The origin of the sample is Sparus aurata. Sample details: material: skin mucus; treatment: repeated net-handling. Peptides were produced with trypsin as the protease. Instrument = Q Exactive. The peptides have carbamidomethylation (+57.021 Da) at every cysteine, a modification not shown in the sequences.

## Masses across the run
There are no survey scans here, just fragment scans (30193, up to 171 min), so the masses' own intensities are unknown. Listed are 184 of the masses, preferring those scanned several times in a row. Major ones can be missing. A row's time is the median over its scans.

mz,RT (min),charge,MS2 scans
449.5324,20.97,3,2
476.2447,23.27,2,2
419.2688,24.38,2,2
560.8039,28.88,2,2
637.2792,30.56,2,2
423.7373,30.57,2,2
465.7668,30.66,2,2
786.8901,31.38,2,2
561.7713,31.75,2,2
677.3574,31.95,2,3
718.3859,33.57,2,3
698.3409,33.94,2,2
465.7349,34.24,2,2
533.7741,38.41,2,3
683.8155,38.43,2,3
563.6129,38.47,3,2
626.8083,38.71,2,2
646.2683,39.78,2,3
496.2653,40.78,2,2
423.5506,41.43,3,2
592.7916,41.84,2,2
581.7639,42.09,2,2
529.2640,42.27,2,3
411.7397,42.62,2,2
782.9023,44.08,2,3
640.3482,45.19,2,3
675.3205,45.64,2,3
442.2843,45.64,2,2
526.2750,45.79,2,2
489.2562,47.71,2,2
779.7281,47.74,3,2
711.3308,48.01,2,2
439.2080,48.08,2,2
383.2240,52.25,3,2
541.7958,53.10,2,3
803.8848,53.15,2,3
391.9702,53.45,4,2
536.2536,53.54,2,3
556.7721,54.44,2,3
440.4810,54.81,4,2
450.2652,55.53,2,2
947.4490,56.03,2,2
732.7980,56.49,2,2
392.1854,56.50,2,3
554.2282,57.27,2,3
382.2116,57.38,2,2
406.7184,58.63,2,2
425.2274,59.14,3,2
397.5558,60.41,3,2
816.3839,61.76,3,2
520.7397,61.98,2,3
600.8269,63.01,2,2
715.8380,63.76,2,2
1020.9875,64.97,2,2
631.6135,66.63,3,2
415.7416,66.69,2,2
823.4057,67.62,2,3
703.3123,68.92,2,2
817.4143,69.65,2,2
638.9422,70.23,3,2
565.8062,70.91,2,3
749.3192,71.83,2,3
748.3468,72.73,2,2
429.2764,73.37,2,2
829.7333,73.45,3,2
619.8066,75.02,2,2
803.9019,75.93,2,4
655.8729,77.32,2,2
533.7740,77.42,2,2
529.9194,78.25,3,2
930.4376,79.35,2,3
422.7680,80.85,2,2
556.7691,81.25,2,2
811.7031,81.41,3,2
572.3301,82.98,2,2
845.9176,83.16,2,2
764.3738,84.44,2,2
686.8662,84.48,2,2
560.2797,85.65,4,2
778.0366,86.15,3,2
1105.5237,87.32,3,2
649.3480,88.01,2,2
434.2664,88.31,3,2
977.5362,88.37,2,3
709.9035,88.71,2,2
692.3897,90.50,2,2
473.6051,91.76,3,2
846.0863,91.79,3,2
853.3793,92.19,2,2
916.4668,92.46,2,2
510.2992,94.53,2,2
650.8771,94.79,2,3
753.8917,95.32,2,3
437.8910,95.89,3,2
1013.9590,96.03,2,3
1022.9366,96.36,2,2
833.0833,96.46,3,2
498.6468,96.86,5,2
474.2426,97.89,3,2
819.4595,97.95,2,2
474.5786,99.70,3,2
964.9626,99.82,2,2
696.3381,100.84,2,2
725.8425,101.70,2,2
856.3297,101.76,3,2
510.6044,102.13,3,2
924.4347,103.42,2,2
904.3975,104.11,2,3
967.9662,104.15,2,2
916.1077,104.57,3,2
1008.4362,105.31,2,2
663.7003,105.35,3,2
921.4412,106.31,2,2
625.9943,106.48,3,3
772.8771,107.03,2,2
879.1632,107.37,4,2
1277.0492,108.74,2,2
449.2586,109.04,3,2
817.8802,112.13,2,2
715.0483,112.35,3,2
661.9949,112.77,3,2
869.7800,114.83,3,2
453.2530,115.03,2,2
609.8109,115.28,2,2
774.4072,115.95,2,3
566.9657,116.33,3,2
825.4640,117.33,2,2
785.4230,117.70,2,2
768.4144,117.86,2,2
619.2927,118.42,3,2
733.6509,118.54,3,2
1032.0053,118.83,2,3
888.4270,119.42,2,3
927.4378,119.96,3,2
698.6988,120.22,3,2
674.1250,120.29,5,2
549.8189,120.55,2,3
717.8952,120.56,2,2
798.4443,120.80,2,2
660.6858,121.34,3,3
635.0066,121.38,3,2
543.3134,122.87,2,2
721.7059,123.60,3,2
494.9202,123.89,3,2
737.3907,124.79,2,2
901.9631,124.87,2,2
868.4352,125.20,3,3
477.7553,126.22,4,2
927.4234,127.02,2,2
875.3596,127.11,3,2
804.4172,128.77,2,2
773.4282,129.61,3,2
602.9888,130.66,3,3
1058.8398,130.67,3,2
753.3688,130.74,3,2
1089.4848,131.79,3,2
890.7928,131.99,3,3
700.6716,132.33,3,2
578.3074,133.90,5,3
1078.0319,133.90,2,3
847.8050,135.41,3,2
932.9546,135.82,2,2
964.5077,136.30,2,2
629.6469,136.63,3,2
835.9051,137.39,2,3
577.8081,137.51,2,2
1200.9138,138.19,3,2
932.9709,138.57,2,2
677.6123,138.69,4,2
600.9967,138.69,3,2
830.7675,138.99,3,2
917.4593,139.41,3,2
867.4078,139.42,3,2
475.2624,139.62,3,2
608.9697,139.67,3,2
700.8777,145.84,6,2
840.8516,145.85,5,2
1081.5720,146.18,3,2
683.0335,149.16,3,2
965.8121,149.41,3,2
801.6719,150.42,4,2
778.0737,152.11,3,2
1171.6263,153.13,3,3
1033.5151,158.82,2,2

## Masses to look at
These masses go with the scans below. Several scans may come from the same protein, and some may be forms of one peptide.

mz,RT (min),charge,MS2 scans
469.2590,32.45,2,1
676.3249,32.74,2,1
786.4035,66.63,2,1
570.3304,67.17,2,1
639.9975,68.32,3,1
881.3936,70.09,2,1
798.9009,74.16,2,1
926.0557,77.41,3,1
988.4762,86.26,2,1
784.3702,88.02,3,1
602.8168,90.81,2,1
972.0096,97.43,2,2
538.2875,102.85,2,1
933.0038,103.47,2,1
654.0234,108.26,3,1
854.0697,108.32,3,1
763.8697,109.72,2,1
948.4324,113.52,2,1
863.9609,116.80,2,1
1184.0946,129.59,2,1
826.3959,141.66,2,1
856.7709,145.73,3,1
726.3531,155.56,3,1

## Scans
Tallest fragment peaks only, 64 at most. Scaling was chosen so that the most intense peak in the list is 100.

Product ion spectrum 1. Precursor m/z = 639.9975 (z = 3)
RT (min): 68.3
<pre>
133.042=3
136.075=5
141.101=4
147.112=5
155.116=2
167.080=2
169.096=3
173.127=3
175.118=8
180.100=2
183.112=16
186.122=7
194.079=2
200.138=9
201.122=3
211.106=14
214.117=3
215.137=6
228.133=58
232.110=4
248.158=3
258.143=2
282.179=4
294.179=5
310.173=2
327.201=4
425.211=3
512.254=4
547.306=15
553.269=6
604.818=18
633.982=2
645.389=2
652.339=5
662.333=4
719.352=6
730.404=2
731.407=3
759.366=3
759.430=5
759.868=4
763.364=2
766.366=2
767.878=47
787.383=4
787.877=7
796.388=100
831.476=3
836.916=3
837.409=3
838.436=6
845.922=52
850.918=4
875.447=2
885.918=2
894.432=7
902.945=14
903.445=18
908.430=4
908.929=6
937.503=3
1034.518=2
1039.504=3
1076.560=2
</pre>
Leading candidate: LNVGPNDDRVSVVQYSR - secure
Fragment ions:
<pre>
133.042=3 n/a
136.075=5 Y immonium
141.101=4 n/a
147.112=5 n/a
155.116=2 n/a
167.080=2 n/a
169.096=3 n/a
173.127=3 n/a
175.118=8 y1
180.100=2 n/a
183.112=16 n/a
186.122=7 internal NV-CO
194.079=2 n/a
200.138=9 a2
201.122=3 n/a
211.106=14 b2-NH3
214.117=3 internal NV
215.137=6 n/a
228.133=58 b2
232.110=4 n/a
248.158=3 n/a
258.143=2 n/a
282.179=4 n/a
294.179=5 n/a
310.173=2 b3-NH3
327.201=4 b3
425.211=3 y3
512.254=4 n/a
547.306=15 y9^2
553.269=6 y4
604.818=18 y10^2
633.982=2 n/a
645.389=2 n/a
652.339=5 y5
662.333=4 y11^2
719.352=6 y12^2
730.404=2 n/a
731.407=3 n/a
759.366=3 y13-NH3^2
759.430=5 n/a
759.868=4 y13-NH3^2 M+1
763.364=2 n/a
766.366=2 n/a
767.878=47 y13^2
787.383=4 y14-H2O^2
787.877=7 y14-NH3^2
796.388=100 y14^2
831.476=3 n/a
836.916=3 y15-H2O^2
837.409=3 y15-NH3^2
838.436=6 y7
845.922=52 y15^2
850.918=4 n/a
875.447=2 n/a
885.918=2 n/a
894.432=7 y16-NH3^2
902.945=14 y16^2
903.445=18 y16^2 M+1
908.430=4 n/a
908.929=6 n/a
937.503=3 y8
1034.518=2 n/a
1039.504=3 n/a
1076.560=2 n/a
</pre>

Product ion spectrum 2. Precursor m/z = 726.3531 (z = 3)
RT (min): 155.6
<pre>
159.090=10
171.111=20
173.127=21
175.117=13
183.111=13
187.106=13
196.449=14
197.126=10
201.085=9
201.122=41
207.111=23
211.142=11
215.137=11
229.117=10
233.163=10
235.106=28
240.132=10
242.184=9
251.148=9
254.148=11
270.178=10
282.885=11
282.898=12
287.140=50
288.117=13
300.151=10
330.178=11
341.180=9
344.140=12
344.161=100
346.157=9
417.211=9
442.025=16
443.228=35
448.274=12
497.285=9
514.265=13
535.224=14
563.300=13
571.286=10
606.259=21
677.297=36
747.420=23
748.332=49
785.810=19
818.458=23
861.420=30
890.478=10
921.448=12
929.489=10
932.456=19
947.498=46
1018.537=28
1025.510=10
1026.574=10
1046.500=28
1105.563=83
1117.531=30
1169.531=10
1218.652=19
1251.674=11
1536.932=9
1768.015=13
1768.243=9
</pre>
Leading candidate: [+42.0106]-MLGVAGMTGSIANALAAAACER - secure
Fragment ions:
<pre>
159.090=10 n/a
171.111=20 n/a
173.127=21 n/a
175.117=13 y1
183.111=13 n/a
187.106=13 n/a
196.449=14 n/a
197.126=10 n/a
201.085=9 n/a
201.122=41 n/a
207.111=23 n/a
211.142=11 n/a
215.137=11 n/a
229.117=10 n/a
233.163=10 n/a
235.106=28 n/a
240.132=10 n/a
242.184=9 n/a
251.148=9 n/a
254.148=11 n/a
270.178=10 internal LGV
282.885=11 n/a
282.898=12 n/a
287.140=50 b2
288.117=13 n/a
300.151=10 n/a
330.178=11 n/a
341.180=9 n/a
344.140=12 n/a
344.161=100 b3
346.157=9 n/a
417.211=9 n/a
442.025=16 n/a
443.228=35 b4
448.274=12 n/a
497.285=9 n/a
514.265=13 b5
535.224=14 y4
563.300=13 n/a
571.286=10 b6
606.259=21 y5
677.297=36 y6
747.420=23 n/a
748.332=49 y7
785.810=19 n/a
818.458=23 n/a
861.420=30 y8
890.478=10 n/a
921.448=12 n/a
929.489=10 n/a
932.456=19 y9
947.498=46 n/a
1018.537=28 n/a
1025.510=10 n/a
1026.574=10 n/a
1046.500=28 y10
1105.563=83 n/a
1117.531=30 y11
1169.531=10 n/a
1218.652=19 n/a
1251.674=11 n/a
1536.932=9 n/a
1768.015=13 n/a
1768.243=9 n/a
</pre>
Apparently also in the isolation window: FSISAEAALDSTLK [z=2] - b2 235.106, y4 448.274, y5 563.300, y7 747.420, y8 818.458, y9 947.498, y10 1018.537, y11 1105.563, y12 1218.652

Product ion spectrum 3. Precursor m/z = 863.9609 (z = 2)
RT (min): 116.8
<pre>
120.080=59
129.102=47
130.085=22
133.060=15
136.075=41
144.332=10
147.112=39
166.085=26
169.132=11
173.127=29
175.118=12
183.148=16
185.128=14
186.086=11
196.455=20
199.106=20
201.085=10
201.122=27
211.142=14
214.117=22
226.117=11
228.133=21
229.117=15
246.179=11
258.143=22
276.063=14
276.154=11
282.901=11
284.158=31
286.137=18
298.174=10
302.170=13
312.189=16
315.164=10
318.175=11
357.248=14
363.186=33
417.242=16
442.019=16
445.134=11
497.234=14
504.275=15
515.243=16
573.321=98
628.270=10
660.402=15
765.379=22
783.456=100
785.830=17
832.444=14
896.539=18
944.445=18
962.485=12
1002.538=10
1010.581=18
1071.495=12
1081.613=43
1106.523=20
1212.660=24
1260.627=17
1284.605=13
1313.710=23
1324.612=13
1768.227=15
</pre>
Leading candidate: ADVQTMANIPLPLSEK - probable
Fragment ions:
<pre>
120.080=59 n/a
129.102=47 y1-H2O
130.085=22 y1-NH3
133.060=15 n/a
136.075=41 n/a
144.332=10 n/a
147.112=39 y1
166.085=26 n/a
169.132=11 n/a
173.127=29 n/a
175.118=12 n/a
183.148=16 n/a
185.128=14 n/a
186.086=11 n/a
196.455=20 n/a
199.106=20 n/a
201.085=10 n/a
201.122=27 n/a
211.142=14 n/a
214.117=22 n/a
226.117=11 n/a
228.133=21 n/a
229.117=15 n/a
246.179=11 n/a
258.143=22 a3
276.063=14 n/a
276.154=11 y2
282.901=11 n/a
284.158=31 n/a
286.137=18 b3
298.174=10 internal PLS
302.170=13 n/a
312.189=16 n/a
315.164=10 n/a
318.175=11 n/a
357.248=14 n/a
363.186=33 y3
417.242=16 n/a
442.019=16 n/a
445.134=11 n/a
497.234=14 b5-H2O
504.275=15 n/a
515.243=16 b5
573.321=98 y5
628.270=10 b6-H2O
660.402=15 n/a
765.379=22 n/a
783.456=100 y7
785.830=17 n/a
832.444=14 n/a
896.539=18 y8
944.445=18 b9
962.485=12 n/a
1002.538=10 n/a
1010.581=18 y9
1071.495=12 n/a
1081.613=43 y10
1106.523=20 n/a
1212.660=24 y11
1260.627=17 n/a
1284.605=13 n/a
1313.710=23 y12
1324.612=13 n/a
1768.227=15 n/a
</pre>

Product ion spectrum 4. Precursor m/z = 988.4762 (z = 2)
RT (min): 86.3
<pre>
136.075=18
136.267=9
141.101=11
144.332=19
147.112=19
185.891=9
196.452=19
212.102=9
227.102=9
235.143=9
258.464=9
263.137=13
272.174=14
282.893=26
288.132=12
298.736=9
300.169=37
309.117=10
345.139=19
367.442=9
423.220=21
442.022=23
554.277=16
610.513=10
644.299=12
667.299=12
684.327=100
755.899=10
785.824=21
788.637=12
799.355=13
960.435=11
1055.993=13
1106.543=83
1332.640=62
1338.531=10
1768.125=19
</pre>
Leading candidate: IWTDQPEPPIDPNNPDK - probable
Fragment ions:
<pre>
136.075=18 n/a
136.267=9 n/a
141.101=11 n/a
144.332=19 n/a
147.112=19 y1
185.891=9 n/a
196.452=19 n/a
212.102=9 internal PN
227.102=9 internal PE
235.143=9 n/a
258.464=9 n/a
263.137=13 n/a
272.174=14 a2
282.893=26 n/a
288.132=12 internal WT
298.736=9 n/a
300.169=37 b2
309.117=10 n/a
345.139=19 internal TDQ
367.442=9 n/a
423.220=21 internal PPID
442.022=23 n/a
554.277=16 n/a
610.513=10 n/a
644.299=12 b5
667.299=12 y6-NH3
684.327=100 y6
755.899=10 n/a
785.824=21 n/a
788.637=12 n/a
799.355=13 y7
960.435=11 n/a
1055.993=13 n/a
1106.543=83 y10
1332.640=62 y12
1338.531=10 n/a
1768.125=19 n/a
</pre>

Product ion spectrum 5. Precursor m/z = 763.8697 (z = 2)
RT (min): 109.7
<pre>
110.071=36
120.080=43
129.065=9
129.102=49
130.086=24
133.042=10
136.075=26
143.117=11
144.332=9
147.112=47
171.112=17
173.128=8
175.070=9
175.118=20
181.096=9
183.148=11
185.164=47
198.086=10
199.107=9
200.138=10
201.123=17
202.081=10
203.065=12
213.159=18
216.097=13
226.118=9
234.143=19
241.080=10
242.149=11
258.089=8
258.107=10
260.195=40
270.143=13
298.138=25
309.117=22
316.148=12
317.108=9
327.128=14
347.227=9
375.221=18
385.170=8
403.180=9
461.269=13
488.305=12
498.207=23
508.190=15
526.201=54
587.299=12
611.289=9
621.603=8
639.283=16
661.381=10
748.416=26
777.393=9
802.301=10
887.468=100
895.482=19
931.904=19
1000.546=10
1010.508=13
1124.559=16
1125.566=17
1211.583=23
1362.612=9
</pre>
Leading candidate: DSLSNDFSSLNLSK - secure
Fragment ions:
<pre>
110.071=36 n/a
120.080=43 F immonium
129.065=9 n/a
129.102=49 y1-H2O
130.086=24 y1-NH3
133.042=10 n/a
136.075=26 n/a
143.117=11 n/a
144.332=9 n/a
147.112=47 y1
171.112=17 n/a
173.128=8 n/a
175.070=9 a2
175.118=20 n/a
181.096=9 n/a
183.148=11 n/a
185.164=47 n/a
198.086=10 n/a
199.107=9 n/a
200.138=10 n/a
201.123=17 n/a
202.081=10 n/a
203.065=12 b2
213.159=18 n/a
216.097=13 n/a
226.118=9 n/a
234.143=19 y2
241.080=10 n/a
242.149=11 n/a
258.089=8 n/a
258.107=10 n/a
260.195=40 n/a
270.143=13 n/a
298.138=25 b3-H2O
309.117=22 n/a
316.148=12 b3
317.108=9 internal SND
327.128=14 n/a
347.227=9 y3
375.221=18 n/a
385.170=8 b4-H2O
403.180=9 b4
461.269=13 y4
488.305=12 n/a
498.207=23 n/a
508.190=15 n/a
526.201=54 n/a
587.299=12 n/a
611.289=9 n/a
621.603=8 n/a
639.283=16 n/a
661.381=10 y6
748.416=26 y7
777.393=9 n/a
802.301=10 n/a
887.468=100 n/a
895.482=19 y8
931.904=19 n/a
1000.546=10 n/a
1010.508=13 y9
1124.559=16 y10
1125.566=17 y10 M+1
1211.583=23 y11
1362.612=9 b13-H2O
</pre>

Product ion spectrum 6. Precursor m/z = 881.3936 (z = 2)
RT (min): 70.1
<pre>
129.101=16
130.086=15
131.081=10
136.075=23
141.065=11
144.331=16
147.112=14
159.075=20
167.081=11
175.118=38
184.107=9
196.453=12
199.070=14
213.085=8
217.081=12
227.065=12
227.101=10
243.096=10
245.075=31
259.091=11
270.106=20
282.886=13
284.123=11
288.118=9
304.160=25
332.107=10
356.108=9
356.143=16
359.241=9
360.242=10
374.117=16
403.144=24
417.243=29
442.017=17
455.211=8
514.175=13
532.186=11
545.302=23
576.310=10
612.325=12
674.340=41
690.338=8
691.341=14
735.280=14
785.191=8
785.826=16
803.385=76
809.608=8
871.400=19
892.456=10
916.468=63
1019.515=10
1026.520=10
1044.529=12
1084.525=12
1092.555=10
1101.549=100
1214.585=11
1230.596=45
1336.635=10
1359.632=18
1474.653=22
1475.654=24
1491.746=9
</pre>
Leading candidate: ASEDEEGQLEEQIER - secure
Fragment ions:
<pre>
129.101=16 n/a
130.086=15 n/a
131.081=10 a2
136.075=23 n/a
141.065=11 b2-H2O
144.331=16 n/a
147.112=14 n/a
159.075=20 b2
167.081=11 n/a
175.118=38 y1
184.107=9 n/a
196.453=12 n/a
199.070=14 internal SE-H2O
213.085=8 n/a
217.081=12 internal SE
227.065=12 internal ED-H2O
227.101=10 n/a
243.096=10 n/a
245.075=31 internal ED
259.091=11 internal EE
270.106=20 b3-H2O
282.886=13 n/a
284.123=11 n/a
288.118=9 b3
304.160=25 y2
332.107=10 internal SED
356.108=9 internal EDE-H2O
356.143=16 n/a
359.241=9 n/a
360.242=10 n/a
374.117=16 internal EDE
403.144=24 b4
417.243=29 y3
442.017=17 n/a
455.211=8 n/a
514.175=13 b5-H2O
532.186=11 b5
545.302=23 y4
576.310=10 n/a
612.325=12 n/a
674.340=41 y5
690.338=8 n/a
691.341=14 n/a
735.280=14 n/a
785.191=8 n/a
785.826=16 n/a
803.385=76 y6
809.608=8 n/a
871.400=19 n/a
892.456=10 n/a
916.468=63 y7
1019.515=10 n/a
1026.520=10 y8-H2O
1044.529=12 y8
1084.525=12 y9-NH3
1092.555=10 n/a
1101.549=100 y9
1214.585=11 n/a
1230.596=45 y10
1336.635=10 n/a
1359.632=18 y11
1474.653=22 y12
1475.654=24 y12 M+1
1491.746=9 n/a
</pre>

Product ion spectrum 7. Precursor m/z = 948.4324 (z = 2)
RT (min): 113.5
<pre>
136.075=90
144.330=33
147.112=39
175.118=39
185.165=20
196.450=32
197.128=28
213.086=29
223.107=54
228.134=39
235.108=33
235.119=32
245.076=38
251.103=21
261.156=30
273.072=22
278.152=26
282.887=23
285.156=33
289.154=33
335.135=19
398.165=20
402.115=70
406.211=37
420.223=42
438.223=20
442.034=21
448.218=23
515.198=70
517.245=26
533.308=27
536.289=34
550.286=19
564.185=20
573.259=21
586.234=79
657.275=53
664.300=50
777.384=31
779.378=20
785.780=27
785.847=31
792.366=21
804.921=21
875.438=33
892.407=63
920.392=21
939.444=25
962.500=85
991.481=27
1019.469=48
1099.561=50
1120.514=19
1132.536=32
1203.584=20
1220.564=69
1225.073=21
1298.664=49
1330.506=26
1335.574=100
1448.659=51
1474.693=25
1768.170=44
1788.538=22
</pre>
Leading candidate: GGLGYLDDNVDIEEQMK - probable
Fragment ions:
<pre>
136.075=90 Y immonium
144.330=33 n/a
147.112=39 y1
175.118=39 n/a
185.165=20 n/a
196.450=32 n/a
197.128=28 n/a
213.086=29 n/a
223.107=54 n/a
228.134=39 b3
235.108=33 n/a
235.119=32 n/a
245.076=38 n/a
251.103=21 n/a
261.156=30 n/a
273.072=22 n/a
278.152=26 y2
282.887=23 n/a
285.156=33 b4
289.154=33 n/a
335.135=19 n/a
398.165=20 n/a
402.115=70 n/a
406.211=37 y3
420.223=42 a5
438.223=20 n/a
442.034=21 n/a
448.218=23 b5
515.198=70 n/a
517.245=26 y4-H2O
533.308=27 n/a
536.289=34 n/a
550.286=19 n/a
564.185=20 n/a
573.259=21 n/a
586.234=79 n/a
657.275=53 n/a
664.300=50 y5
777.384=31 y6
779.378=20 n/a
785.780=27 n/a
785.847=31 n/a
792.366=21 n/a
804.921=21 n/a
875.438=33 n/a
892.407=63 y7
920.392=21 n/a
939.444=25 n/a
962.500=85 n/a
991.481=27 y8
1019.469=48 n/a
1099.561=50 n/a
1120.514=19 n/a
1132.536=32 n/a
1203.584=20 n/a
1220.564=69 n/a
1225.073=21 n/a
1298.664=49 n/a
1330.506=26 n/a
1335.574=100 y11
1448.659=51 y12
1474.693=25 n/a
1768.170=44 n/a
1788.538=22 n/a
</pre>

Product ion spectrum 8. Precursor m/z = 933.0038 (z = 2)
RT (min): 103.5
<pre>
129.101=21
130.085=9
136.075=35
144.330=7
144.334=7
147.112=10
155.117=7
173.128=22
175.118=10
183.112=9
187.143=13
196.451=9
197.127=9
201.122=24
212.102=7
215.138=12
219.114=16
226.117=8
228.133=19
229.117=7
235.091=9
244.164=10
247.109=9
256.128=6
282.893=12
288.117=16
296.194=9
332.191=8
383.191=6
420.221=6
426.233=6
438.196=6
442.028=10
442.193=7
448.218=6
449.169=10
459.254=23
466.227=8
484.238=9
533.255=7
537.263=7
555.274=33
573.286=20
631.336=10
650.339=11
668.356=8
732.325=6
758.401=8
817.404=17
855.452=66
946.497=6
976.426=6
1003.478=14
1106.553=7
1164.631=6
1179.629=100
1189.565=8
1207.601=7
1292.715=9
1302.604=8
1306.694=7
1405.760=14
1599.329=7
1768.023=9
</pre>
Leading candidate: TLASEAIPNLPPGGELASK - probable
Fragment ions:
<pre>
129.101=21 y1-H2O
130.085=9 y1-NH3
136.075=35 n/a
144.330=7 n/a
144.334=7 n/a
147.112=10 y1
155.117=7 n/a
173.128=22 n/a
175.118=10 n/a
183.112=9 n/a
187.143=13 a2
196.451=9 n/a
197.127=9 b2-H2O
201.122=24 n/a
212.102=7 internal PGG
215.138=12 b2
219.114=16 n/a
226.117=8 n/a
228.133=19 n/a
229.117=7 n/a
235.091=9 n/a
244.164=10 n/a
247.109=9 n/a
256.128=6 n/a
282.893=12 n/a
288.117=16 internal ASE
296.194=9 n/a
332.191=8 n/a
383.191=6 n/a
420.221=6 n/a
426.233=6 n/a
438.196=6 internal PPGGE
442.028=10 n/a
442.193=7 n/a
448.218=6 n/a
449.169=10 n/a
459.254=23 n/a
466.227=8 n/a
484.238=9 b5-H2O
533.255=7 n/a
537.263=7 n/a
555.274=33 b6-H2O
573.286=20 b6
631.336=10 n/a
650.339=11 n/a
668.356=8 b7-H2O
732.325=6 n/a
758.401=8 y8
817.404=17 n/a
855.452=66 y9
946.497=6 n/a
976.426=6 n/a
1003.478=14 n/a
1106.553=7 n/a
1164.631=6 n/a
1179.629=100 y12
1189.565=8 n/a
1207.601=7 n/a
1292.715=9 y13
1302.604=8 n/a
1306.694=7 n/a
1405.760=14 n/a
1599.329=7 n/a
1768.023=9 n/a
</pre>

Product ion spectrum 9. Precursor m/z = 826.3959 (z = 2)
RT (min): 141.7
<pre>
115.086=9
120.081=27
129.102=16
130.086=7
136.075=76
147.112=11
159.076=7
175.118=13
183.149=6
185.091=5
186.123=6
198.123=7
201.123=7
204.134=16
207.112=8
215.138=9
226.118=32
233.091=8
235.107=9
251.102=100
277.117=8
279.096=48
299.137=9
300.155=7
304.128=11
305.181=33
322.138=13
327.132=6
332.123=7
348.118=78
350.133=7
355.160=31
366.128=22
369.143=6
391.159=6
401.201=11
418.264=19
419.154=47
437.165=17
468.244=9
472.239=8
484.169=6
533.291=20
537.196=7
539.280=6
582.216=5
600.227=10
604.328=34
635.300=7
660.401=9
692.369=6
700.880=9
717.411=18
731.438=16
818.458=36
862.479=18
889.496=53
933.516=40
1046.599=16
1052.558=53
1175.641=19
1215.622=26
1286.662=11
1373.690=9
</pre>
Leading candidate: DYSAYYATIADITGK - secure
Fragment ions:
<pre>
115.086=9 n/a
120.081=27 n/a
129.102=16 y1-H2O
130.086=7 y1-NH3
136.075=76 Y immonium
147.112=11 y1
159.076=7 internal SA
175.118=13 n/a
183.149=6 n/a
185.091=5 n/a
186.123=6 y2-H2O
198.123=7 n/a
201.123=7 n/a
204.134=16 y2
207.112=8 internal AY-CO
215.138=9 internal TI
226.118=32 n/a
233.091=8 n/a
235.107=9 internal AY
251.102=100 a2
277.117=8 n/a
279.096=48 b2
299.137=9 internal YY-CO
300.155=7 internal IAD
304.128=11 internal YSA-H2O
305.181=33 y3
322.138=13 internal YSA
327.132=6 internal YY
332.123=7 n/a
348.118=78 b3-H2O
350.133=7 n/a
355.160=31 n/a
366.128=22 b3
369.143=6 n/a
391.159=6 n/a
401.201=11 internal TIAD
418.264=19 y4
419.154=47 b4-H2O
437.165=17 b4
468.244=9 n/a
472.239=8 n/a
484.169=6 n/a
533.291=20 y5
537.196=7 n/a
539.280=6 n/a
582.216=5 b5-H2O
600.227=10 b5
604.328=34 y6
635.300=7 n/a
660.401=9 n/a
692.369=6 n/a
700.880=9 n/a
717.411=18 y7
731.438=16 n/a
818.458=36 y8
862.479=18 n/a
889.496=53 y9
933.516=40 n/a
1046.599=16 n/a
1052.558=53 y10
1175.641=19 n/a
1215.622=26 y11
1286.662=11 y12
1373.690=9 y13
</pre>
Apparently also in the isolation window: YSPQEIAMATVTALR [z=2] - y1 175.118, y6 660.401, y7 731.438, y8 862.479, y9 933.516, y10 1046.599, y11 1175.641

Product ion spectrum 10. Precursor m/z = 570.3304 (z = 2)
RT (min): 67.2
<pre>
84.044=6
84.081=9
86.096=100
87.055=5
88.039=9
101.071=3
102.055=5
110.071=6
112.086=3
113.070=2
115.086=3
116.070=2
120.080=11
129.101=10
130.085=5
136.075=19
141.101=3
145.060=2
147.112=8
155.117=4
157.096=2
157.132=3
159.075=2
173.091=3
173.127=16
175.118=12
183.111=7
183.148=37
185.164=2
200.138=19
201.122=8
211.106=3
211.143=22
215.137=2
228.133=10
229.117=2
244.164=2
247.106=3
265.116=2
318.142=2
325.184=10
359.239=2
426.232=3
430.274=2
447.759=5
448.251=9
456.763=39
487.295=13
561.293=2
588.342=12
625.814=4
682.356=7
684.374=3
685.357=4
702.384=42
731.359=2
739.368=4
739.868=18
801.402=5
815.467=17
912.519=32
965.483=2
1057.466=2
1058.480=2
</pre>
Leading candidate: GGIPLNTGAALR - secure
Fragment ions:
<pre>
84.044=6 n/a
84.081=9 n/a
86.096=100 L/I immonium
87.055=5 a2
88.039=9 n/a
101.071=3 n/a
102.055=5 n/a
110.071=6 n/a
112.086=3 R-NH3 immonium
113.070=2 n/a
115.086=3 n/a
116.070=2 n/a
120.080=11 n/a
129.101=10 n/a
130.085=5 n/a
136.075=19 n/a
141.101=3 n/a
145.060=2 n/a
147.112=8 n/a
155.117=4 n/a
157.096=2 n/a
157.132=3 n/a
159.075=2 internal TG
173.091=3 n/a
173.127=16 n/a
175.118=12 y1
183.111=7 n/a
183.148=37 internal IP-CO
185.164=2 n/a
200.138=19 a3
201.122=8 n/a
211.106=3 n/a
211.143=22 internal IP
215.137=2 n/a
228.133=10 b3
229.117=2 n/a
244.164=2 n/a
247.106=3 n/a
265.116=2 n/a
318.142=2 n/a
325.184=10 b4
359.239=2 y3
426.232=3 internal PLNT
430.274=2 y4
447.759=5 y9-H2O^2
448.251=9 y9-NH3^2
456.763=39 y9^2
487.295=13 y5
561.293=2 n/a
588.342=12 y6
625.814=4 n/a
682.356=7 n/a
684.374=3 y7-H2O
685.357=4 y7-NH3
702.384=42 y7
731.359=2 n/a
739.368=4 n/a
739.868=18 n/a
801.402=5 n/a
815.467=17 y8
912.519=32 y9
965.483=2 n/a
1057.466=2 n/a
1058.480=2 n/a
</pre>

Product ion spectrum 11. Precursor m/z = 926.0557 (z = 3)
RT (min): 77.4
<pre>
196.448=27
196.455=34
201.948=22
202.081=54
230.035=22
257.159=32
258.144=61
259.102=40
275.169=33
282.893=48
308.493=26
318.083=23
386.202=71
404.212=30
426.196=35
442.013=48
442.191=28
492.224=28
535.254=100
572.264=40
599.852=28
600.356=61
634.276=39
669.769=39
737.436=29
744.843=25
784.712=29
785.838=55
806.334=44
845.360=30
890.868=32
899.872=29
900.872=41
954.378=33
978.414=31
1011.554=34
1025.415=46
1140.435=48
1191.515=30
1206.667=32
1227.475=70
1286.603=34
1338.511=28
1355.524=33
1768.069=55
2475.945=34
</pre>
Leading candidate: NSGVEFNTEPSTGTQSDACCVMEQK - secure
Fragment ions:
<pre>
196.448=27 n/a
196.455=34 n/a
201.948=22 n/a
202.081=54 b2
230.035=22 n/a
257.159=32 y2-H2O
258.144=61 y2-NH3
259.102=40 b3
275.169=33 y2
282.893=48 n/a
308.493=26 n/a
318.083=23 n/a
386.202=71 y3-H2O
404.212=30 y3
426.196=35 n/a
442.013=48 n/a
442.191=28 internal NTEP
492.224=28 n/a
535.254=100 y4
572.264=40 internal PSTGTQ
599.852=28 n/a
600.356=61 n/a
634.276=39 b6
669.769=39 n/a
737.436=29 n/a
744.843=25 n/a
784.712=29 n/a
785.838=55 n/a
806.334=44 n/a
845.360=30 n/a
890.868=32 y16-H2O^2
899.872=29 y16^2
900.872=41 n/a
954.378=33 y7
978.414=31 b9
1011.554=34 n/a
1025.415=46 y8
1140.435=48 y9
1191.515=30 n/a
1206.667=32 n/a
1227.475=70 y10
1286.603=34 n/a
1338.511=28 y11-NH3
1355.524=33 y11
1768.069=55 n/a
2475.945=34 n/a
</pre>

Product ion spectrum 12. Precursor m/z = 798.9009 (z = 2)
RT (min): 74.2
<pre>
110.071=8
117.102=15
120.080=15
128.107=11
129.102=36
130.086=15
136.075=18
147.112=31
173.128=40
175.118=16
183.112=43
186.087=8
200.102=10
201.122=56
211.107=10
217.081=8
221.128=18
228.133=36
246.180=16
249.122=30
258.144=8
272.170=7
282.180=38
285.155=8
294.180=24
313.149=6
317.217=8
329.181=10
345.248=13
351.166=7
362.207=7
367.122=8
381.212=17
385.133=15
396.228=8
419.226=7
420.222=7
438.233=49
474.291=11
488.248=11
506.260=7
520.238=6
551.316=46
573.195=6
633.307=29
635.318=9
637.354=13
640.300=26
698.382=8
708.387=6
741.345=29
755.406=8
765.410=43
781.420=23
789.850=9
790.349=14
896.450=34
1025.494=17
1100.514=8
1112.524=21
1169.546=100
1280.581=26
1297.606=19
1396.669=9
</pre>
Leading candidate: VTVQGSEMGAYEVVK - secure
Fragment ions:
<pre>
110.071=8 n/a
117.102=15 n/a
120.080=15 n/a
128.107=11 n/a
129.102=36 y1-H2O
130.086=15 y1-NH3
136.075=18 Y immonium
147.112=31 y1
173.128=40 a2
175.118=16 n/a
183.112=43 b2-H2O
186.087=8 internal QG
200.102=10 n/a
201.122=56 b2
211.107=10 n/a
217.081=8 internal SE
221.128=18 n/a
228.133=36 internal VQ
246.180=16 y2
249.122=30 n/a
258.144=8 n/a
272.170=7 n/a
282.180=38 b3-H2O
285.155=8 internal VQG
294.180=24 n/a
313.149=6 n/a
317.217=8 n/a
329.181=10 internal TVQ
345.248=13 y3
351.166=7 n/a
362.207=7 n/a
367.122=8 n/a
381.212=17 n/a
385.133=15 n/a
396.228=8 n/a
419.226=7 n/a
420.222=7 n/a
438.233=49 n/a
474.291=11 y4
488.248=11 n/a
506.260=7 n/a
520.238=6 n/a
551.316=46 n/a
573.195=6 n/a
633.307=29 n/a
635.318=9 n/a
637.354=13 y5
640.300=26 y12-H2O^2
698.382=8 n/a
708.387=6 y6
741.345=29 n/a
755.406=8 n/a
765.410=43 y7
781.420=23 n/a
789.850=9 n/a
790.349=14 n/a
896.450=34 y8
1025.494=17 y9
1100.514=8 n/a
1112.524=21 y10
1169.546=100 y11
1280.581=26 y12-NH3
1297.606=19 y12
1396.669=9 y13
</pre>

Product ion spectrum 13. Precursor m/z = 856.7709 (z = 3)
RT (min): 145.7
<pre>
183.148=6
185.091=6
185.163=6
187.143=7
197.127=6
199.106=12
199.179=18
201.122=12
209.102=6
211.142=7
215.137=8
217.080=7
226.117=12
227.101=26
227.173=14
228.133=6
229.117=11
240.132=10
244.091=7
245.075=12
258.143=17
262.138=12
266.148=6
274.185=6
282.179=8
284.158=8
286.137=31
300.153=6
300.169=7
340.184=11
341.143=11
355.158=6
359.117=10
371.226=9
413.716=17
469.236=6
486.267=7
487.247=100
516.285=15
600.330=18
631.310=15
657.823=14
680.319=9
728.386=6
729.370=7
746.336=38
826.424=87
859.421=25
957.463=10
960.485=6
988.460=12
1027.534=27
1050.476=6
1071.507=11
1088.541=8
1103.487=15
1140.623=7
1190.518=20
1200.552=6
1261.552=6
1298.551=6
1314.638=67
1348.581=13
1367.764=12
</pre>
Leading candidate: LLANTQSLADLLDENMPELPQDK - secure
Fragment ions:
<pre>
183.148=6 n/a
185.091=6 n/a
185.163=6 n/a
187.143=7 n/a
197.127=6 n/a
199.106=12 n/a
199.179=18 a2
201.122=12 n/a
209.102=6 n/a
211.142=7 n/a
215.137=8 n/a
217.080=7 n/a
226.117=12 n/a
227.101=26 n/a
227.173=14 b2
228.133=6 n/a
229.117=11 n/a
240.132=10 n/a
244.091=7 n/a
245.075=12 n/a
258.143=17 n/a
262.138=12 y2
266.148=6 n/a
274.185=6 n/a
282.179=8 n/a
284.158=8 n/a
286.137=31 n/a
300.153=6 internal LAD
300.169=7 n/a
340.184=11 internal PEL
341.143=11 internal PQD
355.158=6 n/a
359.117=10 internal DEN
371.226=9 n/a
413.716=17 y7^2
469.236=6 y4-H2O
486.267=7 n/a
487.247=100 y4
516.285=15 n/a
600.330=18 y5
631.310=15 n/a
657.823=14 n/a
680.319=9 internal PELPQD
728.386=6 b7
729.370=7 y6
746.336=38 n/a
826.424=87 y7
859.421=25 n/a
957.463=10 y8
960.485=6 n/a
988.460=12 n/a
1027.534=27 b10
1050.476=6 n/a
1071.507=11 y9
1088.541=8 n/a
1103.487=15 n/a
1140.623=7 b11
1190.518=20 n/a
1200.552=6 y10
1261.552=6 n/a
1298.551=6 y11-NH3
1314.638=67 n/a
1348.581=13 n/a
1367.764=12 n/a
</pre>

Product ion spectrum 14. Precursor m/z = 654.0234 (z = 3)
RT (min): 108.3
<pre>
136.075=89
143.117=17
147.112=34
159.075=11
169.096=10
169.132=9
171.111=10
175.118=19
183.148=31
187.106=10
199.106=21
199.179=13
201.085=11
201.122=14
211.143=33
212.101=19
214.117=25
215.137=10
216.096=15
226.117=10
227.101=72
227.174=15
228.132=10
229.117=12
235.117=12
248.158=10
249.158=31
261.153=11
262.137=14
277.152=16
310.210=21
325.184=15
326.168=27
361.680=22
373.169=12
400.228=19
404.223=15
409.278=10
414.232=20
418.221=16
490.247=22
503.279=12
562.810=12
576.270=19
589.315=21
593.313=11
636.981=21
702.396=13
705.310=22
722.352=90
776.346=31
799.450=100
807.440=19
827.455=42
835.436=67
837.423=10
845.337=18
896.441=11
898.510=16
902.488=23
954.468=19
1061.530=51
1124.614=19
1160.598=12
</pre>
Leading candidate: no reliable match

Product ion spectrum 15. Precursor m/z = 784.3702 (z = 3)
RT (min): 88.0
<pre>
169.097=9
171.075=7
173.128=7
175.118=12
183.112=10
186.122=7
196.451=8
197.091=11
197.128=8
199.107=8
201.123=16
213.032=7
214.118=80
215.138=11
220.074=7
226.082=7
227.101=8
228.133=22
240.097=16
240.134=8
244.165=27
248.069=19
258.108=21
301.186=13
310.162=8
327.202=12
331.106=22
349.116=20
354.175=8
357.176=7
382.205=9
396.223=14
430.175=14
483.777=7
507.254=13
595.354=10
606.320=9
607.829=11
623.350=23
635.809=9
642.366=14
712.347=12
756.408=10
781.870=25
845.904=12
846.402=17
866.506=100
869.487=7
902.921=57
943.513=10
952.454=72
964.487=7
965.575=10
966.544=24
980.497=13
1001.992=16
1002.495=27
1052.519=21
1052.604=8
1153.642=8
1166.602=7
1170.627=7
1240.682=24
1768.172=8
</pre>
Leading candidate: SCTVVNQGSSILCEVCERPR - probable
Fragment ions:
<pre>
169.097=9 n/a
171.075=7 n/a
173.128=7 n/a
175.118=12 y1
183.112=10 n/a
186.122=7 n/a
196.451=8 n/a
197.091=11 n/a
197.128=8 n/a
199.107=8 n/a
201.123=16 n/a
213.032=7 n/a
214.118=80 n/a
215.138=11 n/a
220.074=7 a2
226.082=7 n/a
227.101=8 n/a
228.133=22 n/a
240.097=16 n/a
240.134=8 n/a
244.165=27 n/a
248.069=19 b2
258.108=21 n/a
301.186=13 n/a
310.162=8 n/a
327.202=12 n/a
331.106=22 b3-H2O
349.116=20 b3
354.175=8 n/a
357.176=7 n/a
382.205=9 n/a
396.223=14 n/a
430.175=14 b4-H2O
483.777=7 n/a
507.254=13 n/a
595.354=10 n/a
606.320=9 n/a
607.829=11 n/a
623.350=23 n/a
635.809=9 n/a
642.366=14 n/a
712.347=12 n/a
756.408=10 n/a
781.870=25 y13^2
845.904=12 y14^2
846.402=17 y14^2 M+1
866.506=100 n/a
869.487=7 n/a
902.921=57 y15^2
943.513=10 n/a
952.454=72 y16^2
964.487=7 n/a
965.575=10 n/a
966.544=24 n/a
980.497=13 n/a
1001.992=16 y17^2
1002.495=27 y17^2 M+1
1052.519=21 y18^2
1052.604=8 n/a
1153.642=8 n/a
1166.602=7 n/a
1170.627=7 n/a
1240.682=24 n/a
1768.172=8 n/a
</pre>

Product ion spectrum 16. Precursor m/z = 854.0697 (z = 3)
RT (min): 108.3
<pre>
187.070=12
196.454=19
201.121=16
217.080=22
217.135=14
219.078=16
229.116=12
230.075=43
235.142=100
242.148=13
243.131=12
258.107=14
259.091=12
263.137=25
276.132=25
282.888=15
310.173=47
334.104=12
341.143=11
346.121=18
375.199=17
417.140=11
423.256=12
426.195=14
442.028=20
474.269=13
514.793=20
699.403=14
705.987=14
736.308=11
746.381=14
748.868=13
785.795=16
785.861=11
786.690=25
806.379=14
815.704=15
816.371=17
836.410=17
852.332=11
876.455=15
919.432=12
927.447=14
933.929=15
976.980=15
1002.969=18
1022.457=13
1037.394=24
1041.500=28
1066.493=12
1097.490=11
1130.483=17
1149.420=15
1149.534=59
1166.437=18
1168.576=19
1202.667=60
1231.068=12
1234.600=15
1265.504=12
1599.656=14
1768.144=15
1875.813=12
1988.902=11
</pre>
Leading candidate: VYSEEVELDGRDPEQDYLLYK - probable
Fragment ions:
<pre>
187.070=12 n/a
196.454=19 n/a
201.121=16 n/a
217.080=22 n/a
217.135=14 n/a
219.078=16 n/a
229.116=12 n/a
230.075=43 n/a
235.142=100 a2
242.148=13 n/a
243.131=12 n/a
258.107=14 n/a
259.091=12 n/a
263.137=25 b2
276.132=25 n/a
282.888=15 n/a
310.173=47 y2
334.104=12 n/a
341.143=11 n/a
346.121=18 internal SEE
375.199=17 n/a
417.140=11 n/a
423.256=12 y3
426.195=14 n/a
442.028=20 n/a
474.269=13 n/a
514.793=20 n/a
699.403=14 y5
705.987=14 n/a
736.308=11 n/a
746.381=14 n/a
748.868=13 y12^2
785.795=16 n/a
785.861=11 n/a
786.690=25 n/a
806.379=14 y13^2
815.704=15 n/a
816.371=17 n/a
836.410=17 n/a
852.332=11 n/a
876.455=15 n/a
919.432=12 n/a
927.447=14 y15^2
933.929=15 n/a
976.980=15 y16^2
1002.969=18 n/a
1022.457=13 n/a
1037.394=24 n/a
1041.500=28 y17^2
1066.493=12 n/a
1097.490=11 y18-NH3^2
1130.483=17 n/a
1149.420=15 n/a
1149.534=59 y19^2
1166.437=18 n/a
1168.576=19 y9
1202.667=60 n/a
1231.068=12 y20^2
1234.600=15 n/a
1265.504=12 n/a
1599.656=14 n/a
1768.144=15 n/a
1875.813=12 n/a
1988.902=11 n/a
</pre>

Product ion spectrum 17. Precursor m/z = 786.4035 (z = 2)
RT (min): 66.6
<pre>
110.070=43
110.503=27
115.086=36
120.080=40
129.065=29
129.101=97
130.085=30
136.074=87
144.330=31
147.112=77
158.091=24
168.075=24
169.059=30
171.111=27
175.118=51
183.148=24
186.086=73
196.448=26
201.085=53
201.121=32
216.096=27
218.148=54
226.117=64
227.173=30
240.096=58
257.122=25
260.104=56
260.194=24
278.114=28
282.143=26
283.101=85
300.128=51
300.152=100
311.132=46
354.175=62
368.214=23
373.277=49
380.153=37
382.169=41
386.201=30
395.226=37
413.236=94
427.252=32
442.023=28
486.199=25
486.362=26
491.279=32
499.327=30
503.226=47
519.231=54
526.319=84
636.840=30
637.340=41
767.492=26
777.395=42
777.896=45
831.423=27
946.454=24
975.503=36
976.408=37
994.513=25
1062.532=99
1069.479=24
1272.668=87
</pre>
Leading candidate: QGNPLSQNELSSVAK - secure
Fragment ions:
<pre>
110.070=43 n/a
110.503=27 n/a
115.086=36 n/a
120.080=40 n/a
129.065=29 n/a
129.101=97 y1-H2O
130.085=30 y1-NH3
136.074=87 n/a
144.330=31 n/a
147.112=77 y1
158.091=24 a2
168.075=24 b2-H2O
169.059=30 b2-NH3
171.111=27 n/a
175.118=51 n/a
183.148=24 n/a
186.086=73 b2
196.448=26 n/a
201.085=53 n/a
201.121=32 y2-NH3
216.096=27 n/a
218.148=54 y2
226.117=64 n/a
227.173=30 n/a
240.096=58 n/a
257.122=25 n/a
260.104=56 n/a
260.194=24 n/a
278.114=28 n/a
282.143=26 n/a
283.101=85 b3-NH3
300.128=51 b3
300.152=100 n/a
311.132=46 n/a
354.175=62 n/a
368.214=23 n/a
373.277=49 n/a
380.153=37 b4-NH3
382.169=41 n/a
386.201=30 n/a
395.226=37 n/a
413.236=94 n/a
427.252=32 n/a
442.023=28 n/a
486.199=25 n/a
486.362=26 n/a
491.279=32 y5
499.327=30 n/a
503.226=47 n/a
519.231=54 n/a
526.319=84 n/a
636.840=30 y12^2
637.340=41 y12^2 M+1
767.492=26 n/a
777.395=42 p-H2O^2
777.896=45 p-H2O^2 M+1
831.423=27 n/a
946.454=24 n/a
975.503=36 y9
976.408=37 n/a
994.513=25 n/a
1062.532=99 y10
1069.479=24 n/a
1272.668=87 y12
</pre>

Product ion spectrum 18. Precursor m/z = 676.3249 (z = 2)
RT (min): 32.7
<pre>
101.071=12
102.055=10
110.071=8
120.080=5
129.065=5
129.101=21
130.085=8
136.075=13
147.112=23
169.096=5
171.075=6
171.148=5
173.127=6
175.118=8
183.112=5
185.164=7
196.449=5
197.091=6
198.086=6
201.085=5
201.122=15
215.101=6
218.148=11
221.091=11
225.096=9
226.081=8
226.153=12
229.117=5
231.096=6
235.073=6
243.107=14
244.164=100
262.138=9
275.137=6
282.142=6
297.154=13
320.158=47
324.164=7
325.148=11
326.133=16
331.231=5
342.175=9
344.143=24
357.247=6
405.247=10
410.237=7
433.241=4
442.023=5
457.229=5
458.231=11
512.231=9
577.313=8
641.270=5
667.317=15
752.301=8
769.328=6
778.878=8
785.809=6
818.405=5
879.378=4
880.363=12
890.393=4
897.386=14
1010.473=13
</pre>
Leading candidate: QNVIQQESYDK - secure
Fragment ions:
<pre>
101.071=12 a1
102.055=10 E immonium
110.071=8 n/a
120.080=5 n/a
129.065=5 n/a
129.101=21 y1-H2O
130.085=8 y1-NH3
136.075=13 Y immonium
147.112=23 y1
169.096=5 n/a
171.075=6 n/a
171.148=5 n/a
173.127=6 n/a
175.118=8 n/a
183.112=5 n/a
185.164=7 n/a
196.449=5 n/a
197.091=6 n/a
198.086=6 n/a
201.085=5 n/a
201.122=15 n/a
215.101=6 n/a
218.148=11 n/a
221.091=11 n/a
225.096=9 b2-H2O
226.081=8 b2-NH3
226.153=12 n/a
229.117=5 n/a
231.096=6 n/a
235.073=6 n/a
243.107=14 b2
244.164=100 n/a
262.138=9 y2
275.137=6 n/a
282.142=6 n/a
297.154=13 n/a
320.158=47 n/a
324.164=7 b3-H2O
325.148=11 b3-NH3
326.133=16 n/a
331.231=5 n/a
342.175=9 b3
344.143=24 n/a
357.247=6 n/a
405.247=10 n/a
410.237=7 n/a
433.241=4 n/a
442.023=5 n/a
457.229=5 n/a
458.231=11 n/a
512.231=9 y4
577.313=8 n/a
641.270=5 y5
667.317=15 p-H2O^2
752.301=8 y6-NH3
769.328=6 y6
778.878=8 n/a
785.809=6 n/a
818.405=5 n/a
879.378=4 y7-H2O
880.363=12 y7-NH3
890.393=4 n/a
897.386=14 y7
1010.473=13 y8
</pre>

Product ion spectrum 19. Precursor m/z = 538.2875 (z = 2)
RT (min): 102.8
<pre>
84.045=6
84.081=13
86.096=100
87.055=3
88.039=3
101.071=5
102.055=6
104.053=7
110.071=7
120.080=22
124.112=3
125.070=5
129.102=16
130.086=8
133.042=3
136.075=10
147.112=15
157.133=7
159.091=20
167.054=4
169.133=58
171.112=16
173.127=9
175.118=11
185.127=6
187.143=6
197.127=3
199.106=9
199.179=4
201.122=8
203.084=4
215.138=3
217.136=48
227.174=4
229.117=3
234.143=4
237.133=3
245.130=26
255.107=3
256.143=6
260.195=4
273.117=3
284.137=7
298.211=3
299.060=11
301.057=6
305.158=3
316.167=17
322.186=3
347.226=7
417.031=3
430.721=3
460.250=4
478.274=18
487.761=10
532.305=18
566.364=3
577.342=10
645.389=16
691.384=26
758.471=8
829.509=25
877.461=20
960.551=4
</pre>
Leading candidate: TPWNVGVFR - secure
Fragment ions:
<pre>
84.045=6 n/a
84.081=13 n/a
86.096=100 n/a
87.055=3 N immonium
88.039=3 n/a
101.071=5 n/a
102.055=6 n/a
104.053=7 n/a
110.071=7 n/a
120.080=22 F immonium
124.112=3 n/a
125.070=5 n/a
129.102=16 n/a
130.086=8 n/a
133.042=3 n/a
136.075=10 n/a
147.112=15 n/a
157.133=7 n/a
159.091=20 W immonium
167.054=4 n/a
169.133=58 n/a
171.112=16 a2
173.127=9 n/a
175.118=11 y1
185.127=6 n/a
187.143=6 n/a
197.127=3 n/a
199.106=9 b2
199.179=4 n/a
201.122=8 n/a
203.084=4 n/a
215.138=3 n/a
217.136=48 n/a
227.174=4 n/a
229.117=3 n/a
234.143=4 n/a
237.133=3 n/a
245.130=26 n/a
255.107=3 n/a
256.143=6 n/a
260.195=4 n/a
273.117=3 n/a
284.137=7 n/a
298.211=3 n/a
299.060=11 n/a
301.057=6 n/a
305.158=3 y2-NH3
316.167=17 n/a
322.186=3 y2
347.226=7 n/a
417.031=3 n/a
430.721=3 y7-NH3^2
460.250=4 n/a
478.274=18 y4
487.761=10 y8^2
532.305=18 n/a
566.364=3 n/a
577.342=10 y5
645.389=16 n/a
691.384=26 y6
758.471=8 n/a
829.509=25 n/a
877.461=20 y7
960.551=4 n/a
</pre>
Apparently also in the isolation window: LMALLGQSLK [z=2] - y1 147.112, b2 245.130, y2 260.195, b3 316.167, y3 347.226, y5 532.305, y6 645.389, y7 758.471, y8 829.509, y9 960.551

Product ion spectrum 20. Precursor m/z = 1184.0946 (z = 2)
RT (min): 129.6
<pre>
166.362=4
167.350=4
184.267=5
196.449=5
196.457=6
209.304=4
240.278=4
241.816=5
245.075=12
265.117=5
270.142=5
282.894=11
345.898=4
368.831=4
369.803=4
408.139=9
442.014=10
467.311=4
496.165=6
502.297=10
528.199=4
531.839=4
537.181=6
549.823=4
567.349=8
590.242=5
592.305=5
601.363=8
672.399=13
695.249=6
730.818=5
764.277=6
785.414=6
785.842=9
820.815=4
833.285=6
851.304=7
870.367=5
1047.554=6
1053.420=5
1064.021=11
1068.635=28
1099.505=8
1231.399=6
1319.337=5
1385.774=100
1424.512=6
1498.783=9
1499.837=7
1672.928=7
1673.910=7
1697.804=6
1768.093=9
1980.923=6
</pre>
Leading candidate: YEDESASSLPGYPVSIAVGNAIK - probable
Fragment ions:
<pre>
166.362=4 n/a
167.350=4 n/a
184.267=5 n/a
196.449=5 n/a
196.457=6 n/a
209.304=4 n/a
240.278=4 n/a
241.816=5 n/a
245.075=12 internal ED
265.117=5 a2
270.142=5 n/a
282.894=11 n/a
345.898=4 n/a
368.831=4 n/a
369.803=4 n/a
408.139=9 b3
442.014=10 n/a
467.311=4 n/a
496.165=6 n/a
502.297=10 y5
528.199=4 n/a
531.839=4 n/a
537.181=6 b4
549.823=4 n/a
567.349=8 internal PVSIAV
590.242=5 n/a
592.305=5 n/a
601.363=8 y6
672.399=13 y7
695.249=6 b6
730.818=5 n/a
764.277=6 b7-H2O
785.414=6 n/a
785.842=9 n/a
820.815=4 n/a
833.285=6 n/a
851.304=7 b8-H2O
870.367=5 n/a
1047.554=6 n/a
1053.420=5 n/a
1064.021=11 n/a
1068.635=28 y11
1099.505=8 n/a
1231.399=6 n/a
1319.337=5 n/a
1385.774=100 y14
1424.512=6 n/a
1498.783=9 n/a
1499.837=7 n/a
1672.928=7 y17
1673.910=7 n/a
1697.804=6 n/a
1768.093=9 n/a
1980.923=6 n/a
</pre>

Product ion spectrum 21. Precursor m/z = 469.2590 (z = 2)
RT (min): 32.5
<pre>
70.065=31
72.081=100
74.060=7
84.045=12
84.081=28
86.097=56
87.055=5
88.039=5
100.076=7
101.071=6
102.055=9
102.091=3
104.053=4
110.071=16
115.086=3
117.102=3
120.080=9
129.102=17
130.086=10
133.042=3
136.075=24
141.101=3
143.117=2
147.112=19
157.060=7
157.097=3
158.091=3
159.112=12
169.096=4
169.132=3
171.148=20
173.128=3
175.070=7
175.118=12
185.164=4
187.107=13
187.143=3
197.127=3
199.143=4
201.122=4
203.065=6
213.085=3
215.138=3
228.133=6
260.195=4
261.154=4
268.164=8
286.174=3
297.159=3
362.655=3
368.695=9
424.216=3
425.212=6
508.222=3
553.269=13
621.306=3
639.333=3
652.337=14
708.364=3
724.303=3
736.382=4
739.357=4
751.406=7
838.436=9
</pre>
Compared with scan 1, this peptide measures about 980.47 Da lighter. Shared peaks include scan 1's y1, y3, y4, y5 and y7.
Leading candidate: VSVVQYSR - secure
Fragment ions:
<pre>
70.065=31 n/a
72.081=100 V immonium
74.060=7 n/a
84.045=12 Q-NH3 immonium
84.081=28 n/a
86.097=56 n/a
87.055=5 n/a
88.039=5 n/a
100.076=7 n/a
101.071=6 Q immonium
102.055=9 n/a
102.091=3 n/a
104.053=4 n/a
110.071=16 n/a
115.086=3 n/a
117.102=3 n/a
120.080=9 n/a
129.102=17 n/a
130.086=10 n/a
133.042=3 n/a
136.075=24 Y immonium
141.101=3 n/a
143.117=2 n/a
147.112=19 n/a
157.060=7 n/a
157.097=3 n/a
158.091=3 y1-NH3
159.112=12 a2
169.096=4 b2-H2O
169.132=3 n/a
171.148=20 n/a
173.128=3 n/a
175.070=7 n/a
175.118=12 y1
185.164=4 n/a
187.107=13 b2
187.143=3 n/a
197.127=3 n/a
199.143=4 n/a
201.122=4 n/a
203.065=6 n/a
213.085=3 n/a
215.138=3 n/a
228.133=6 n/a
260.195=4 n/a
261.154=4 n/a
268.164=8 b3-H2O
286.174=3 b3
297.159=3 n/a
362.655=3 n/a
368.695=9 n/a
424.216=3 n/a
425.212=6 y3
508.222=3 n/a
553.269=13 y4
621.306=3 n/a
639.333=3 n/a
652.337=14 y5
708.364=3 n/a
724.303=3 n/a
736.382=4 n/a
739.357=4 n/a
751.406=7 y6
838.436=9 y7
</pre>

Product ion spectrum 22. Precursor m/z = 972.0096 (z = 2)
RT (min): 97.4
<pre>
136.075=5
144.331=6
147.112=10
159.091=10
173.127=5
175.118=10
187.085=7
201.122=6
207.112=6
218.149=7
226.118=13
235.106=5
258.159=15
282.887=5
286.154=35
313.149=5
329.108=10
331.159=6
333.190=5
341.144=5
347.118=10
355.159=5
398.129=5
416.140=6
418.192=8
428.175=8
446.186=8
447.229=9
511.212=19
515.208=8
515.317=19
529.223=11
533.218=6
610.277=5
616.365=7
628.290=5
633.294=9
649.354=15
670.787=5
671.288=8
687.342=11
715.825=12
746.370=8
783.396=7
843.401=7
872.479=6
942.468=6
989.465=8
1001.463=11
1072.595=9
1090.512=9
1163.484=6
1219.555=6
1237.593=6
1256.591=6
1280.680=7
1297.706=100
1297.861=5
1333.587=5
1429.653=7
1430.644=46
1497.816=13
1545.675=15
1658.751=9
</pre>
Leading candidate: DSSGVSLPQSLQQTPSIAK - secure
Fragment ions:
<pre>
136.075=5 n/a
144.331=6 n/a
147.112=10 y1
159.091=10 n/a
173.127=5 n/a
175.118=10 n/a
187.085=7 n/a
201.122=6 y2-NH3
207.112=6 n/a
218.149=7 y2
226.118=13 n/a
235.106=5 n/a
258.159=15 n/a
282.887=5 n/a
286.154=35 n/a
313.149=5 internal PQS
329.108=10 b4-H2O
331.159=6 internal SSGV
333.190=5 n/a
341.144=5 n/a
347.118=10 b4
355.159=5 n/a
398.129=5 n/a
416.140=6 n/a
418.192=8 a5
428.175=8 b5-H2O
446.186=8 b5
447.229=9 n/a
511.212=19 n/a
515.208=8 b6-H2O
515.317=19 y5
529.223=11 n/a
533.218=6 b6
610.277=5 n/a
616.365=7 y6
628.290=5 b7-H2O
633.294=9 n/a
649.354=15 y12^2
670.787=5 n/a
671.288=8 n/a
687.342=11 n/a
715.825=12 n/a
746.370=8 n/a
783.396=7 n/a
843.401=7 n/a
872.479=6 y8
942.468=6 n/a
989.465=8 n/a
1001.463=11 n/a
1072.595=9 y10
1090.512=9 n/a
1163.484=6 n/a
1219.555=6 n/a
1237.593=6 n/a
1256.591=6 n/a
1280.680=7 y12-NH3
1297.706=100 y12
1297.861=5 n/a
1333.587=5 n/a
1429.653=7 n/a
1430.644=46 n/a
1497.816=13 y14
1545.675=15 n/a
1658.751=9 n/a
</pre>

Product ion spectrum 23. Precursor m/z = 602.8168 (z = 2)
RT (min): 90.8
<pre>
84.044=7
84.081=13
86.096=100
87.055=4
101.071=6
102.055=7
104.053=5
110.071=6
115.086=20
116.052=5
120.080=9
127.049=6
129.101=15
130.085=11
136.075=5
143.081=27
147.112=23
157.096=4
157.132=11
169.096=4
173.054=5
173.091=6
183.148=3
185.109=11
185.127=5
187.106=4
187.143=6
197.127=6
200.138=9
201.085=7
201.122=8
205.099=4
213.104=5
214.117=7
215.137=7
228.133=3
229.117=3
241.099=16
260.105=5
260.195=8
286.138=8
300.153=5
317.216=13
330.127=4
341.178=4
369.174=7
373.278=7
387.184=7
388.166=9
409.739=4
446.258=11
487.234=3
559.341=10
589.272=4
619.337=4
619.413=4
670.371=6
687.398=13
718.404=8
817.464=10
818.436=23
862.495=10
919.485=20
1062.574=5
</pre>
Leading candidate: GDLTMQIEGLK - secure
Fragment ions:
<pre>
84.044=7 E-H2O immonium
84.081=13 K-NH3 immonium
86.096=100 L/I immonium
87.055=4 n/a
101.071=6 Q immonium
102.055=7 E immonium
104.053=5 M immonium
110.071=6 n/a
115.086=20 n/a
116.052=5 n/a
120.080=9 n/a
127.049=6 n/a
129.101=15 y1-H2O
130.085=11 y1-NH3
136.075=5 n/a
143.081=27 n/a
147.112=23 y1
157.096=4 n/a
157.132=11 n/a
169.096=4 n/a
173.054=5 b2
173.091=6 n/a
183.148=3 n/a
185.109=11 n/a
185.127=5 n/a
187.106=4 n/a
187.143=6 internal LT-CO
197.127=6 internal LT-H2O
200.138=9 n/a
201.085=7 n/a
201.122=8 internal DL-CO
205.099=4 n/a
213.104=5 n/a
214.117=7 n/a
215.137=7 internal LT
228.133=3 n/a
229.117=3 internal DL
241.099=16 n/a
260.105=5 internal MQ
260.195=8 y2
286.138=8 b3
300.153=5 internal IEG
317.216=13 y3
330.127=4 n/a
341.178=4 n/a
369.174=7 b4-H2O
373.278=7 n/a
387.184=7 b4
388.166=9 n/a
409.739=4 n/a
446.258=11 y4
487.234=3 n/a
559.341=10 y5
589.272=4 n/a
619.337=4 n/a
619.413=4 n/a
670.371=6 y6-NH3
687.398=13 y6
718.404=8 n/a
817.464=10 n/a
818.436=23 y7
862.495=10 n/a
919.485=20 y8
1062.574=5 n/a
</pre>
Apparently also in the isolation window: AAAENEFVLLK [z=2] - b2 143.081, b3 214.117, y3 373.278, y5 619.413, y7 862.495, y9 1062.574

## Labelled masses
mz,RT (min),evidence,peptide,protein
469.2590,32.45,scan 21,VSVVQYSR,VWFA domain-containing protein (A0A671VBJ5)
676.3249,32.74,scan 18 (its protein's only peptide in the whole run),QNVIQQESYDK,CARD domain-containing protein (A0A671Y640) (rests on one peptide)
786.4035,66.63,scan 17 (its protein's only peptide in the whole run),QGNPLSQNELSSVAK,SPAST (rests on one peptide)
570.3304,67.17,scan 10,GGIPLNTGAALR,VWFA domain-containing protein (A0A671VBJ5)
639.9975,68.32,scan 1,LNVGPNDDRVSVVQYSR,VWFA domain-containing protein (A0A671VBJ5)
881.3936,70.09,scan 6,ASEDEEGQLEEQIER,NCBP1
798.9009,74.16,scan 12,VTVQGSEMGAYEVVK,MDH1
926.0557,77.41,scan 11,NSGVEFNTEPSTGTQSDACCVMEQK,RNF31
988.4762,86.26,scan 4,IWTDQPEPPIDPNNPDK,RNF31
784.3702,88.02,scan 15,SCTVVNQGSSILCEVCERPR,RNF31
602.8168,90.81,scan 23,GDLTMQIEGLK,"Keratin, type I cytoskeletal 13-like (A0A671WD09) (or a close relative)"
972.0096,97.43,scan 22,DSSGVSLPQSLQQTPSIAK,RNF31
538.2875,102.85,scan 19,TPWNVGVFR,Complement component C9 (A0A671XHX8)
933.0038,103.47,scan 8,TLASEAIPNLPPGGELASK,PPM1A
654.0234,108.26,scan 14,not assigned,-
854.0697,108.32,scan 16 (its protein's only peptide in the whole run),VYSEEVELDGRDPEQDYLLYK,THOC5 (rests on one peptide)
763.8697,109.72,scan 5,DSLSNDFSSLNLSK,UPF2
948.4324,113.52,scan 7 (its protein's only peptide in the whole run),GGLGYLDDNVDIEEQMK,BAZ1B (rests on one peptide)
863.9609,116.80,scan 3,ADVQTMANIPLPLSEK,RNF31
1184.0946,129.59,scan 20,YEDESASSLPGYPVSIAVGNAIK,NCBP1
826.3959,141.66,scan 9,DYSAYYATIADITGK,"Keratin, type I cytoskeletal 13-like (A0A671WD09) (or a close relative)"
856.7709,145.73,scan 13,LLANTQSLADLLDENMPELPQDK,UPF2
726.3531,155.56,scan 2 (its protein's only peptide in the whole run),[+42.0106]-MLGVAGMTGSIANALAAAACER,lims1 (rests on one peptide)

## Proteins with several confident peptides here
- Scans 1, 10 and 21: 3 peptides of VWFA domain-containing protein (A0A671VBJ5). These scans cover residues 55-62, 1192-1208 and 1236-1247 of its 1926 residues.
- Scans 3, 4, 11, 15 and 22: 5 peptides of Ring finger protein 31 (RNF31, A0A671YEL0). These scans cover residues 32-47, 391-410, 459-477, 672-688 and 994-1018 of its 1112 residues.
- Scans 5 and 13: 2 peptides of Regulator of nonsense transcripts 2 (UPF2, A0A671Y960). These scans cover residues 188-201 and 410-432 of its 1278 residues.
- Scans 6 and 20: 2 peptides of Nuclear cap binding protein subunit 1 (NCBP1, A0A671UH97). These scans cover residues 487-509 and 685-699 of its 795 residues.
- Scans 9 and 23: 2 peptides of Keratin, type I cytoskeletal 13-like (LOC115575999, A0A671WD09). These scans cover residues 132-146 and 204-214 of its 444 residues.